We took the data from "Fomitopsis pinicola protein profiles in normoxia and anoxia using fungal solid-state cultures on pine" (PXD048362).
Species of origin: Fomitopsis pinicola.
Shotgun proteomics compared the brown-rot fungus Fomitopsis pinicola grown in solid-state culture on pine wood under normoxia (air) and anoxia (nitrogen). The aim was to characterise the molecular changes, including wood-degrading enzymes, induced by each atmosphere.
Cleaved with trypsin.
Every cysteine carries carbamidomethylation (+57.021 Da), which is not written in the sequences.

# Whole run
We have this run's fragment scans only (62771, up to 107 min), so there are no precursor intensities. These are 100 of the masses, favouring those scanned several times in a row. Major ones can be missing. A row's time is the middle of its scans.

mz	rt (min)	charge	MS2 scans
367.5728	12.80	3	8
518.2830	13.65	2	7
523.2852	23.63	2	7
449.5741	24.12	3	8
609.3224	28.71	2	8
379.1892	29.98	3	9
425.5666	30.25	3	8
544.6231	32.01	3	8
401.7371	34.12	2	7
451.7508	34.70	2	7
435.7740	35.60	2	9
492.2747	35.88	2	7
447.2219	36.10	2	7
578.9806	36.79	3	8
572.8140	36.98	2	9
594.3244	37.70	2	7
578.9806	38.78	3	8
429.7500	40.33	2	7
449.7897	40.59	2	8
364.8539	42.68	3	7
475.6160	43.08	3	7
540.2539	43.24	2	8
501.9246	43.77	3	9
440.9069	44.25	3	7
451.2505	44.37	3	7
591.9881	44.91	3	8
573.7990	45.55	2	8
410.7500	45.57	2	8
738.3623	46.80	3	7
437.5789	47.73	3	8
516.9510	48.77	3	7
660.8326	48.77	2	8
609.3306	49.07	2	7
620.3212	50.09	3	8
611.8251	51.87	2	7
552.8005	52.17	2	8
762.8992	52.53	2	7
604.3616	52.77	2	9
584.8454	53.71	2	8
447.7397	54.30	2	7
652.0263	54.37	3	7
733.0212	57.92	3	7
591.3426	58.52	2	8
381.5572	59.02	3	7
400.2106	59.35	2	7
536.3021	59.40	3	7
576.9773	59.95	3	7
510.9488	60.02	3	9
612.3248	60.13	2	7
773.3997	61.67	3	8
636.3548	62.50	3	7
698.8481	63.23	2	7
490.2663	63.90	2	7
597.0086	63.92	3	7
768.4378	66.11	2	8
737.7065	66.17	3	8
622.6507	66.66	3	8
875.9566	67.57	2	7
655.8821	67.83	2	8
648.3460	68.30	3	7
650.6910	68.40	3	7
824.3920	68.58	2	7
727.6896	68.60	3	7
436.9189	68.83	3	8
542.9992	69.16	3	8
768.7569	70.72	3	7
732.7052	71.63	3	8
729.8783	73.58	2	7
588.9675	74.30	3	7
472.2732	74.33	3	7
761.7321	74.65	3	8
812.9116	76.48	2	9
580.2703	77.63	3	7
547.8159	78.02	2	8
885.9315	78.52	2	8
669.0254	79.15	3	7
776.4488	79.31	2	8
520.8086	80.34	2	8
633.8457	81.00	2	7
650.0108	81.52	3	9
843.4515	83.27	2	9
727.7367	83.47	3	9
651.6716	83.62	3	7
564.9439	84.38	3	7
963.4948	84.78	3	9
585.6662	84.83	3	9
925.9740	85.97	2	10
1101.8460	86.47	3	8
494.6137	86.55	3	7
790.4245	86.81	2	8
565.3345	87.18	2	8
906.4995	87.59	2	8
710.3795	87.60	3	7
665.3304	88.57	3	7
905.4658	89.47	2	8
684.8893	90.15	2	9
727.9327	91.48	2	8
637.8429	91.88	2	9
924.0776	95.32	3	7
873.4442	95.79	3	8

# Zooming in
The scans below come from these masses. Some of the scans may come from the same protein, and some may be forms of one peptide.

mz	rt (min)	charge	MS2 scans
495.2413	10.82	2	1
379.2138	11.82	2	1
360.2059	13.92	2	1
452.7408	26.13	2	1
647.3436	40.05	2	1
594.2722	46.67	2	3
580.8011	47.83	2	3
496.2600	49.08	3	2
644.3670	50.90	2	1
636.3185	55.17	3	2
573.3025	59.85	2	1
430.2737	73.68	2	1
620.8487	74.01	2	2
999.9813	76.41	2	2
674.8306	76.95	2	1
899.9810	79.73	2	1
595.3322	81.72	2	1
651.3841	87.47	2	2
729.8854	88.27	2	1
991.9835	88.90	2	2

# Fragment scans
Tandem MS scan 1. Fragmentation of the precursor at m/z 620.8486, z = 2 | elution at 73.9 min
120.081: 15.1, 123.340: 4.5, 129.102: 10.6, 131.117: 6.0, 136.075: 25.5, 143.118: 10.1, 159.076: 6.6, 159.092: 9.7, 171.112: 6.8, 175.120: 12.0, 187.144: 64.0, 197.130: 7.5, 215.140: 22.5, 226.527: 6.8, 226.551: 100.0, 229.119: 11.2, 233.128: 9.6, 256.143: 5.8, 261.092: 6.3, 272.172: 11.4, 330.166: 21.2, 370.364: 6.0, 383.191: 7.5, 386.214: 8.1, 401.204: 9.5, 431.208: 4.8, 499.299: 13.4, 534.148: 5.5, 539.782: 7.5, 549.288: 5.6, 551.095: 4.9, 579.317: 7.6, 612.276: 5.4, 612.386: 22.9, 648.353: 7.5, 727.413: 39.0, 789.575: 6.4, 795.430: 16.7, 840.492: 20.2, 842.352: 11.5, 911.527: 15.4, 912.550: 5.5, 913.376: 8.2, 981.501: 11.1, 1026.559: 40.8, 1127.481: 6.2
Top hit: TLDAIDLINPR 99%
Fragment matches: 175.120 y1 | 187.144 a2 | 197.130 b2-H2O | 215.140 b2 | 229.119 internal LD | 272.172 y2 | 330.166 b3 | 383.191 b4-H2O | 386.214 y3 | 401.204 b4 | 499.299 y4 | 612.386 y5 | 727.413 y6 | 840.492 y7 | 911.527 y8 | 1026.559 y9
Likely also present: YPWFVSDVTK, 2+, precursor 621.31. Ions: 549.288 y5 | 648.353 y6 | 795.430 y7 | 981.501 y8

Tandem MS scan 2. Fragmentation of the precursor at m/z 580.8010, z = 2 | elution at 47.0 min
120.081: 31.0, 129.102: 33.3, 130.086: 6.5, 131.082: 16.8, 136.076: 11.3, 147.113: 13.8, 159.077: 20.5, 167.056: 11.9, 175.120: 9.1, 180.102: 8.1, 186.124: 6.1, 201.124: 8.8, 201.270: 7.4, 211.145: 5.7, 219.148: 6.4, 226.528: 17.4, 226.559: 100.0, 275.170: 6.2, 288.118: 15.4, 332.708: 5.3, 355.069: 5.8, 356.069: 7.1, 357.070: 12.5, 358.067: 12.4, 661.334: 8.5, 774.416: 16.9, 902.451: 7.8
Top hit: SAEVLAWEQK 99%
Fragment matches: 129.102 y1-H2O | 130.086 y1-NH3 | 131.082 a2 | 147.113 y1 | 159.077 b2 | 275.170 y2 | 288.118 b3 | 661.334 y5 | 774.416 y6

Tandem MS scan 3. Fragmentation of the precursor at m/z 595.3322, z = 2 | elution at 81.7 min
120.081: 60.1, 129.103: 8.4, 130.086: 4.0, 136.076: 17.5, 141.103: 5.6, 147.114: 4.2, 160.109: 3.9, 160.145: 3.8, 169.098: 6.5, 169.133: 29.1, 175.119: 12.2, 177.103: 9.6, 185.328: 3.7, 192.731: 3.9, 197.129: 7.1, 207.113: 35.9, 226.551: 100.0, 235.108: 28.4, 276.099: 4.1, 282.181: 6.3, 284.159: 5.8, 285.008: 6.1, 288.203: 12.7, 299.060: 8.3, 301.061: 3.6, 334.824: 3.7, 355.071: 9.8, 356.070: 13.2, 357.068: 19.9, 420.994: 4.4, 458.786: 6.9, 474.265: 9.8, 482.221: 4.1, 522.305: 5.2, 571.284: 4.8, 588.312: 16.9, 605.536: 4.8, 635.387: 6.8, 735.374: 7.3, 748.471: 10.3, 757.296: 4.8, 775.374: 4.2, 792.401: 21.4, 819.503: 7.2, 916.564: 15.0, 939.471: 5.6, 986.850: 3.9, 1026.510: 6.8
Top hit: DGTPALIAYLR 99%
Fragment matches: 136.076 immonium Y | 175.119 y1 | 288.203 y2 | 458.786 y8²⁺ | 522.305 y4 | 635.387 y5 | 748.471 y6 | 819.503 y7 | 916.564 y8

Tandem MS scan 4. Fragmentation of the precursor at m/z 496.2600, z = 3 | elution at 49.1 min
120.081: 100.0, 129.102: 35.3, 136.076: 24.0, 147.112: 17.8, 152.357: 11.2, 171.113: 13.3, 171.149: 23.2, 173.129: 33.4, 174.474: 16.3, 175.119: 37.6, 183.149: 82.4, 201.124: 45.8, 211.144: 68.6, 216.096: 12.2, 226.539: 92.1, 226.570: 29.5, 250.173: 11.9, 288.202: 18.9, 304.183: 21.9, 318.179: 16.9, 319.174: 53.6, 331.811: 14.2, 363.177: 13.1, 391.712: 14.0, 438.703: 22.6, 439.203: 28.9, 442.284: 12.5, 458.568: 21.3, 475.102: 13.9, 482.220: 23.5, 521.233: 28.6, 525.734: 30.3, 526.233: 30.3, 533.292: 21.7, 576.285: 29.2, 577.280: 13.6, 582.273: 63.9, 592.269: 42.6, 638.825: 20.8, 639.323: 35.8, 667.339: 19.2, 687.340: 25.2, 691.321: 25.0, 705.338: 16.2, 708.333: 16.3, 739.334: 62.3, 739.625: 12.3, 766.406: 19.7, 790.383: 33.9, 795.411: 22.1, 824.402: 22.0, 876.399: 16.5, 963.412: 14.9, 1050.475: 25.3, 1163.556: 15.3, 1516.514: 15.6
Top hit: IPLLSSHFASDGSR 99%
Fragment matches: 120.081 immonium F | 173.129 internal LS-CO | 175.119 y1 | 183.149 a2 | 201.124 internal LS | 211.144 b2 | 319.174 y3 | 438.703 y8²⁺ | 458.568 y13³⁺ | 482.220 y9²⁺ | 521.233 y5 | 525.734 y10²⁺ | 526.233 y10²⁺ 13C | 582.273 y11²⁺ | 592.269 y6 | 638.825 y12²⁺ | 687.340 y13²⁺ | 739.334 y7 | 876.399 y8 | 963.412 y9 | 1050.475 y10 | 1163.556 y11

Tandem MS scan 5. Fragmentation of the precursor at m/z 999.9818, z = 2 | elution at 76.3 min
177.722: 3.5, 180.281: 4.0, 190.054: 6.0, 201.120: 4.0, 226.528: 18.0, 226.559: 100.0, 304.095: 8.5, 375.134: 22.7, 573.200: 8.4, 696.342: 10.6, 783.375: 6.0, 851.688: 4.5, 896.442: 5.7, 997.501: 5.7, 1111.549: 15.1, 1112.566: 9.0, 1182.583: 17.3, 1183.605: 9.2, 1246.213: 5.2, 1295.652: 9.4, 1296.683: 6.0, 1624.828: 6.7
Top hit: (+42.01)-M(+15.99)NASELLANTLSPDAHTR 99%
Fragment matches: 190.054 b1 | 304.095 b2 | 375.134 b3 | 573.200 b5-H2O | 696.342 y6 | 783.375 y7 | 997.501 y9 | 1111.549 y10 | 1182.583 y11 | 1624.828 y15

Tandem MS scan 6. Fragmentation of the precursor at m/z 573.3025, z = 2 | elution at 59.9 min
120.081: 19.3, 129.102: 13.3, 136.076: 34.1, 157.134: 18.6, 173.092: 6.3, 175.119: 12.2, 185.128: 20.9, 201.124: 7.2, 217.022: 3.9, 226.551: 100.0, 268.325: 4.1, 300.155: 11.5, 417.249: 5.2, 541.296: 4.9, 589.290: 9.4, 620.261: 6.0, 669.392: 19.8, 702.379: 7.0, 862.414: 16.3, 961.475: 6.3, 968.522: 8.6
Top hit: ALVCLGDIER 99%
Fragment matches: 157.134 a2 | 175.119 y1 | 185.128 b2 | 417.249 y3 | 589.290 y5 | 702.379 y6 | 862.414 y7 | 961.475 y8

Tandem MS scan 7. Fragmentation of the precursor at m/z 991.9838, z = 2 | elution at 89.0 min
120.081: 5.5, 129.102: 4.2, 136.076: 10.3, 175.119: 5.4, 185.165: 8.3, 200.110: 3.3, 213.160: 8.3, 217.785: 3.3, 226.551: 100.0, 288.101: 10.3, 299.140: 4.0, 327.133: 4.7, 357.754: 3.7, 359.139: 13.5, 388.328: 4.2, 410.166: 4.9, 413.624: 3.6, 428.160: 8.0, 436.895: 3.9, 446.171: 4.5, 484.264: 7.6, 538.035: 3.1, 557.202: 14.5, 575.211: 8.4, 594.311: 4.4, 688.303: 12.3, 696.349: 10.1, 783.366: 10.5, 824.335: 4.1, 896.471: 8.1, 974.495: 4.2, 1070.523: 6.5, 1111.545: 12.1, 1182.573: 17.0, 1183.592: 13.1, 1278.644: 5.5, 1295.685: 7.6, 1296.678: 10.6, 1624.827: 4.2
Relative to scan 5, the neutral mass is about 16.00 Da lighter. Shared peaks include scan 5's y6, y7, y10, y11 and y15. Shifted by that mass: that scan's b2 to 288.101, b3 to 359.139.
Top hit: (+42.01)-MNASELLANTLSPDAHTR 99%
Fragment matches: 175.119 y1 | 288.101 b2 | 359.139 b3 | 428.160 b4-H2O | 446.171 b4 | 484.264 y4 | 557.202 b5-H2O | 575.211 b5 | 688.303 b6 | 696.349 y6 | 783.366 y7 | 896.471 y8 | 1111.545 y10 | 1182.573 y11 | 1278.644 y12-NH3 | 1295.685 y12 | 1296.678 y12 13C | 1624.827 y15

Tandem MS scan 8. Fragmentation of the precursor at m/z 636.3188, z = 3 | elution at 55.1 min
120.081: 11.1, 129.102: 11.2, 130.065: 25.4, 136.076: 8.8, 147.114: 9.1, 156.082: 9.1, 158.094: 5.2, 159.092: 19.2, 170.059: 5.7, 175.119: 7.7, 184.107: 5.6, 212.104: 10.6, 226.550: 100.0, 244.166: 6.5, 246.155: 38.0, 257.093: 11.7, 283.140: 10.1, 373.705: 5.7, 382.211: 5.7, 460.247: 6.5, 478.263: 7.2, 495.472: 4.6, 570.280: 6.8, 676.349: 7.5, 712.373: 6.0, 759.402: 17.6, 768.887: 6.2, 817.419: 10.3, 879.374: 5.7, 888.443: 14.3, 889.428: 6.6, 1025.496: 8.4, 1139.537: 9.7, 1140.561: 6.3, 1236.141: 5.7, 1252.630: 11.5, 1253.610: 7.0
Top hit: WSPNAVINHEGEIVDAR 99%
Fragment matches: 158.094 y1-NH3 | 159.092 immonium W | 175.119 y1 | 246.155 y2 | 283.140 internal PNA | 460.247 y4 | 570.280 y10²⁺ | 676.349 y12²⁺ | 759.402 y7 | 768.887 y14²⁺ | 817.419 y15²⁺ | 888.443 y8 | 1025.496 y9 | 1139.537 y10 | 1252.630 y11

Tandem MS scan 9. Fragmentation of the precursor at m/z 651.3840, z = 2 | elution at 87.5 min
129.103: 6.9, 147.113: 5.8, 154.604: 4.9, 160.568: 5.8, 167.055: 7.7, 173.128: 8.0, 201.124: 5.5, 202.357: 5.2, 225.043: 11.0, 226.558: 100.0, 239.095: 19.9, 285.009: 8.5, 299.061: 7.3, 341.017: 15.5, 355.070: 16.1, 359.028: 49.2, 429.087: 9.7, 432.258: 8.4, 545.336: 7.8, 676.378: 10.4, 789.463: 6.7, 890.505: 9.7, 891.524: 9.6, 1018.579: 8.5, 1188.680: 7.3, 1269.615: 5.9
Top hit: LGLQTIMLLSGR 99%
Fragment matches: 432.258 y4 | 545.336 y5 | 676.378 y6 | 789.463 y7 | 890.505 y8 | 1018.579 y9 | 1188.680 y11

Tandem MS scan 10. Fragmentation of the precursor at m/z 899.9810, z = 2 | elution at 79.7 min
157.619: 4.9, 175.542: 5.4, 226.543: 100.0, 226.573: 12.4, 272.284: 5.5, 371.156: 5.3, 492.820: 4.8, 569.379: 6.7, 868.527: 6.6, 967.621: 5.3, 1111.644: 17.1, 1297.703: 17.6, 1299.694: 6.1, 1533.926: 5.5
Top hit: SAETLGEGSVDLAPILAR 60%; something else 40%
Fragment matches: 371.156 b4-H2O | 569.379 y5 | 868.527 y8 | 1111.644 y11 | 1297.703 y13

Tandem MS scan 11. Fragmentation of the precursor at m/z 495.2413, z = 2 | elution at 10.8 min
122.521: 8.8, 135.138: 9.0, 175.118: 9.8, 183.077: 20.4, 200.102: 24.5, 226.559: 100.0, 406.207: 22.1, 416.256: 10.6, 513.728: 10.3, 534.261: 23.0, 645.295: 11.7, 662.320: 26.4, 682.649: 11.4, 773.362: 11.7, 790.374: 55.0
Top hit: AQQQQGSSR 99%
Fragment matches: 175.118 y1 | 183.077 b2-NH3 | 200.102 b2 | 406.207 y4 | 534.261 y5 | 645.295 y6-NH3 | 662.320 y6 | 790.374 y7

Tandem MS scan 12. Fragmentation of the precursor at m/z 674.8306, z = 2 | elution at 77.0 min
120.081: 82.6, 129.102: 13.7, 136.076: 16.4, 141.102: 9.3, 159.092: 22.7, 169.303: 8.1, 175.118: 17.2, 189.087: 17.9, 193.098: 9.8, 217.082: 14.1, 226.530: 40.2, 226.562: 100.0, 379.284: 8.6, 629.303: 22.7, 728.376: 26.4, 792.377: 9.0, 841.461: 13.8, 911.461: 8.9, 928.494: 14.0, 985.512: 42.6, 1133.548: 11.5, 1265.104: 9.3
Top hit: DTFGSLVQYYR 99%
Fragment matches: 120.081 immonium F | 136.076 immonium Y | 175.118 y1 | 189.087 a2 | 217.082 b2 | 629.303 y4 | 728.376 y5 | 841.461 y6 | 911.461 y7-NH3 | 928.494 y7 | 985.512 y8

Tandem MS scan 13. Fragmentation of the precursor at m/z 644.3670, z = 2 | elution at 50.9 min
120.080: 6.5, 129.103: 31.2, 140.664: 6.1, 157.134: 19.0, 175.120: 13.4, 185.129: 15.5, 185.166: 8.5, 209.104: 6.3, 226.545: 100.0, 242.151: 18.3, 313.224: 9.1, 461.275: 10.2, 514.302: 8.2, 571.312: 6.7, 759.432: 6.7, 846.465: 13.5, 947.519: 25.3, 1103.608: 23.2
Top hit: AIGVTSTVLAAER 99%
Fragment matches: 157.134 a2 | 175.120 y1 | 185.129 b2 | 242.151 b3 | 759.432 y7 | 846.465 y8 | 947.519 y9 | 1103.608 y11

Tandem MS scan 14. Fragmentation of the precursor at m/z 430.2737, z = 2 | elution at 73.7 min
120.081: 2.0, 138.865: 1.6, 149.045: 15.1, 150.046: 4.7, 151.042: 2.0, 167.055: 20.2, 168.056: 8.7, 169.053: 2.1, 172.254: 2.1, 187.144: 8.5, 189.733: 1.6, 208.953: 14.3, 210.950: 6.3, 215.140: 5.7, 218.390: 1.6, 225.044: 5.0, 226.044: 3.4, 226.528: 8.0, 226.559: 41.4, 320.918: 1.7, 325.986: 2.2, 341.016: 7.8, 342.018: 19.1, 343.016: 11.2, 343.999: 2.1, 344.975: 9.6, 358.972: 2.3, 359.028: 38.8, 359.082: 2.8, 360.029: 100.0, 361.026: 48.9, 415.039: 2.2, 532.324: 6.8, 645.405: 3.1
Top hit: TLIPLFR 85%; something else 15%
Fragment matches: 120.081 immonium F | 187.144 a2 | 215.140 b2 | 532.324 y4 | 645.405 y5

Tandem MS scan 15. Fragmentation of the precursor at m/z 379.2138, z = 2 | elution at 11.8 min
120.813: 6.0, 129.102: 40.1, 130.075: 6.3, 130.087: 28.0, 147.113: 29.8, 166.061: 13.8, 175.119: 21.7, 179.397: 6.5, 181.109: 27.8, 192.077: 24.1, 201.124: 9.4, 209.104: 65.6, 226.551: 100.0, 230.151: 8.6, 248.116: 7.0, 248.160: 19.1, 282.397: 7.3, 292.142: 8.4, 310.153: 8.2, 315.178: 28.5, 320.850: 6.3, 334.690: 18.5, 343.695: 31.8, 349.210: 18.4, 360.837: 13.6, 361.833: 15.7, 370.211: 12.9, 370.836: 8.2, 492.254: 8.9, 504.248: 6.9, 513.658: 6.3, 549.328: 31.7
Top hit: AHTVTTK 99%
Fragment matches: 129.102 y1-H2O | 130.087 y1-NH3 | 147.113 y1 | 181.109 a2 | 201.124 internal TV | 209.104 b2 | 230.151 y2-H2O | 248.160 y2 | 292.142 b3-H2O | 310.153 b3 | 334.690 y6-H2O²⁺ | 343.695 y6²⁺ | 349.210 y3 | 370.211 precursor-H2O²⁺ | 492.254 b5-H2O | 549.328 y5

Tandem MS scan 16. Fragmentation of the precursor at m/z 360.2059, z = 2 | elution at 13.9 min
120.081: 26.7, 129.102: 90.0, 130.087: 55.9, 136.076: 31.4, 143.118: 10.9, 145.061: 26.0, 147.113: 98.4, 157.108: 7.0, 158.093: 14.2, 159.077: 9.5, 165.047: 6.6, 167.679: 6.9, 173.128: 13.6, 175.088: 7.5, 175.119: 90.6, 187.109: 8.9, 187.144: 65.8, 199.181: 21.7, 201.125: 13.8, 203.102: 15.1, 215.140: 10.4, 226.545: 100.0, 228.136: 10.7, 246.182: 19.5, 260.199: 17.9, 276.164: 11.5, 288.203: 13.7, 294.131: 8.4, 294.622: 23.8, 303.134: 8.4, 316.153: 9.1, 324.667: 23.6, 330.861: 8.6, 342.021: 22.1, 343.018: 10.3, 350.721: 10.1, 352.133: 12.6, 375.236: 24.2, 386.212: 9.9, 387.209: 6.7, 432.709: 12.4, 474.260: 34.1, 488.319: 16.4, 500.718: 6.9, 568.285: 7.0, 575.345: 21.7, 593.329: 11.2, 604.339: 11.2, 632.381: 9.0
Top hit: SGSLVTR 90%
Fragment matches: 145.061 b2 | 157.108 y1-H2O | 158.093 y1-NH3 | 175.119 y1 | 276.164 y2 | 375.236 y3 | 488.319 y4 | 575.345 y5 | 632.381 y6

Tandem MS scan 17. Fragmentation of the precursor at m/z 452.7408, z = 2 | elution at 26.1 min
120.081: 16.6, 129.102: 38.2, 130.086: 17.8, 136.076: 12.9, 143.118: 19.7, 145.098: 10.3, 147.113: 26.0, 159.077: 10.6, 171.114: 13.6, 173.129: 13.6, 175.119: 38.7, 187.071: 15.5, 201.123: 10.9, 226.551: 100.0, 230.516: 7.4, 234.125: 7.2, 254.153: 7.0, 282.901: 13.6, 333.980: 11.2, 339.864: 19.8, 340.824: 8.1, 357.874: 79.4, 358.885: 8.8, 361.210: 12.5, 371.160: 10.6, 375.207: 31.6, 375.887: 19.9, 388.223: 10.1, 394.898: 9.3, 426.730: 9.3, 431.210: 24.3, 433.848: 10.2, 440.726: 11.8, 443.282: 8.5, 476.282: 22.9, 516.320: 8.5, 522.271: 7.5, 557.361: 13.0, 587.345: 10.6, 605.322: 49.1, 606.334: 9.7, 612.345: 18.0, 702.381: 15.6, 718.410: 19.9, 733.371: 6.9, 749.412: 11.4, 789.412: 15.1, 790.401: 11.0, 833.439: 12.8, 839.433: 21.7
Top hit: ADIETSIR 99%
Fragment matches: 159.077 a2 | 175.119 y1 | 187.071 b2 | 476.282 y4 | 605.322 y5 | 718.410 y6 | 833.439 y7

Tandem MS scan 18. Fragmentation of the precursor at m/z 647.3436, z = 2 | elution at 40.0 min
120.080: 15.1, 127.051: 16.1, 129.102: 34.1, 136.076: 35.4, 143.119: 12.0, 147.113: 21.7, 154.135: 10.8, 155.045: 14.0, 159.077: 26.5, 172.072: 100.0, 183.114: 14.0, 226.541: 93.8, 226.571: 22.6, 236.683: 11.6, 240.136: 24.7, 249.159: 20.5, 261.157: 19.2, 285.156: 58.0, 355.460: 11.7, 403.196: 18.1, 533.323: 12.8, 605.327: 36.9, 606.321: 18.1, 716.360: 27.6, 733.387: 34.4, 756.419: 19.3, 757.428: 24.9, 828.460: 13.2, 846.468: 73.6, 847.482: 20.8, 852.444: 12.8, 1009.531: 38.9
Top hit: GNLYLQSSGLNK 99%
Fragment matches: 129.102 y1-H2O | 136.076 immonium Y | 147.113 y1 | 155.045 b2-NH3 | 172.072 b2 | 261.157 y2 | 285.156 b3 | 605.327 y6 | 716.360 y7-NH3 | 733.387 y7 | 828.460 y8-H2O | 846.468 y8 | 1009.531 y9

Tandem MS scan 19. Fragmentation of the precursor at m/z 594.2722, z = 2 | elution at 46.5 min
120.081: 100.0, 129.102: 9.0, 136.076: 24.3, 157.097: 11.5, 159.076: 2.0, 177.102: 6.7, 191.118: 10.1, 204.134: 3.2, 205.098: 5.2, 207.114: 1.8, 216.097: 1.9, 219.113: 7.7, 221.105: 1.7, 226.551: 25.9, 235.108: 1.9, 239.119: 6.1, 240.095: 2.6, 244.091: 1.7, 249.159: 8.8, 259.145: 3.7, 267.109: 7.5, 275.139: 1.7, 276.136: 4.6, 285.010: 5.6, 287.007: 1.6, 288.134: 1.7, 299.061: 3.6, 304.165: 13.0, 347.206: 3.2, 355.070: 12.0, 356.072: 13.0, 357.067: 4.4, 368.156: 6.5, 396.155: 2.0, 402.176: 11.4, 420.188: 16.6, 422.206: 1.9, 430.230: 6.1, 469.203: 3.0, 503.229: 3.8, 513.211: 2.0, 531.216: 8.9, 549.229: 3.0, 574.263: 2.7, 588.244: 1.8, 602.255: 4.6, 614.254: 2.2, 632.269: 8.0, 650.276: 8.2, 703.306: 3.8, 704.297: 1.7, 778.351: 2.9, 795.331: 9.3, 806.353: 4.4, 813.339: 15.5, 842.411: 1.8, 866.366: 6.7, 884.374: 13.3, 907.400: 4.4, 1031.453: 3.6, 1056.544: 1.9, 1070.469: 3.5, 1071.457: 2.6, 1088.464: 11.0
Top hit: VGFAYTEHTY 99%
Fragment matches: 120.081 immonium F | 129.102 a2 | 136.076 immonium Y | 157.097 b2 | 177.102 internal GF-CO | 191.118 internal FA-CO | 205.098 internal GF | 207.114 internal AY-CO | 219.113 internal FA | 235.108 internal AY | 267.109 internal EH | 276.136 internal GFA | 304.165 b3 | 368.156 internal TEH | 402.176 y3-H2O | 420.188 y3 | 469.203 internal TEHT | 531.216 y4-H2O | 549.229 y4 | 632.269 y5-H2O | 650.276 y5 | 795.331 y6-H2O | 813.339 y6 | 866.366 y7-H2O | 884.374 y7 | 1031.453 y8 | 1088.464 y9

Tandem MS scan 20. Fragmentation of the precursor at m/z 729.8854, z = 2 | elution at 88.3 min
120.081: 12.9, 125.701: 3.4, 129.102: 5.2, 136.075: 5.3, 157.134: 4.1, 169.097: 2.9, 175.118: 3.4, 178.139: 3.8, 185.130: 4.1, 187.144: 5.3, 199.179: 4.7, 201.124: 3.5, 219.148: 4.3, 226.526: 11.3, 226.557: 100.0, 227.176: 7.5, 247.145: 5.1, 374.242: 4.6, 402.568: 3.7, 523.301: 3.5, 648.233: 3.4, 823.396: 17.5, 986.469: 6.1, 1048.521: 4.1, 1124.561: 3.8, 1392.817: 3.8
Top hit: LLFVYPFTSESR 90%
Fragment matches: 120.081 immonium F | 136.075 immonium Y | 175.118 y1 | 199.179 a2 | 227.176 b2 | 374.242 b3 | 823.396 y7 | 986.469 y8

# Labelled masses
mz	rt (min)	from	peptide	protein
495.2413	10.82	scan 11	AQQQQGSSR	DNA/RNA-binding domain-containing protein (S8EA49)
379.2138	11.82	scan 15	AHTVTTK	methionine--tRNA ligase (S8F2C8)
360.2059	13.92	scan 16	SGSLVTR	Nucleoporin NUP188 (S8FRD8)
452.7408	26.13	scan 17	ADIETSIR	NADP-dependent oxidoreductase domain-containing protein (S8FLJ3)
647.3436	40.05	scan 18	GNLYLQSSGLNK	methionine--tRNA ligase (S8F2C8)
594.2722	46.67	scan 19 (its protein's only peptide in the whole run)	VGFAYTEHTY	Peptidase A1 domain-containing protein (S8FXC4) (rests on one peptide)
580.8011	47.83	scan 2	SAEVLAWEQK	methionine--tRNA ligase (S8F2C8)
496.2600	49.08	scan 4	IPLLSSHFASDGSR	Glucose-methanol-choline oxidoreductase N-terminal domain-containing protein (S8F520)
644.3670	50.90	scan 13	AIGVTSTVLAAER	Nucleoporin NUP188 (S8FRD8)
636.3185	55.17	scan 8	WSPNAVINHEGEIVDAR	methionine--tRNA ligase (S8F2C8)
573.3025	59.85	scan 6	ALVCLGDIER	DNA/RNA-binding domain-containing protein (S8EA49)
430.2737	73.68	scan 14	TLIPLFR	Nucleoporin NUP188 (S8FRD8)
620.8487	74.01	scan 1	TLDAIDLINPR	methionine--tRNA ligase (S8F2C8)
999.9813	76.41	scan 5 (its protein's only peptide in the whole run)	(+42.01)-M(+15.99)NASELLANTLSPDAHTR	Importin-95 (A0A165LTR8) (rests on one peptide)
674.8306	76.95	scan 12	DTFGSLVQYYR	DNA/RNA-binding domain-containing protein (S8EA49)
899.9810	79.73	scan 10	SAETLGEGSVDLAPILAR (uncertain)	Nucleoporin NUP188 (S8FRD8), if the peptide is right
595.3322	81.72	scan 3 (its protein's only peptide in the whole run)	DGTPALIAYLR	CCR4-Not complex 3'-5'-exoribonuclease subunit Ccr4 (A0A165SBA5) (rests on one peptide)
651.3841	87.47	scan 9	LGLQTIMLLSGR	methionine--tRNA ligase (S8F2C8)
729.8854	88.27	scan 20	LLFVYPFTSESR	DNA/RNA-binding domain-containing protein (S8EA49)
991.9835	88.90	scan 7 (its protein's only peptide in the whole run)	(+42.01)-MNASELLANTLSPDAHTR	Importin-95 (A0A165LTR8) (rests on one peptide)

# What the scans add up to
- Scans 1, 2, 8, 9, 15 and 18: 6 peptides of methionine--tRNA ligase (FOMPIDRAFT_101352, S8F2C8, Fomitopsis schrenkii). These scans cover residues 189-199, 205-211, 240-256, 488-511 and 645-654 of its 699 residues.
- Scans 6, 11, 12 and 20: 4 peptides of DNA/RNA-binding domain-containing protein (FOMPIDRAFT_1048453, S8EA49, Fomitopsis schrenkii). These scans cover residues 47-58, 90-98, 202-211 and 291-301 of its 1039 residues.
- Scans 13, 14 and 16: 3 peptides of Nucleoporin NUP188 (FOMPIDRAFT_137417, S8FRD8, Fomitopsis schrenkii). These scans cover residues 147-153, 236-242 and 801-813 of its 2032 residues. Scan 10 may belong here too.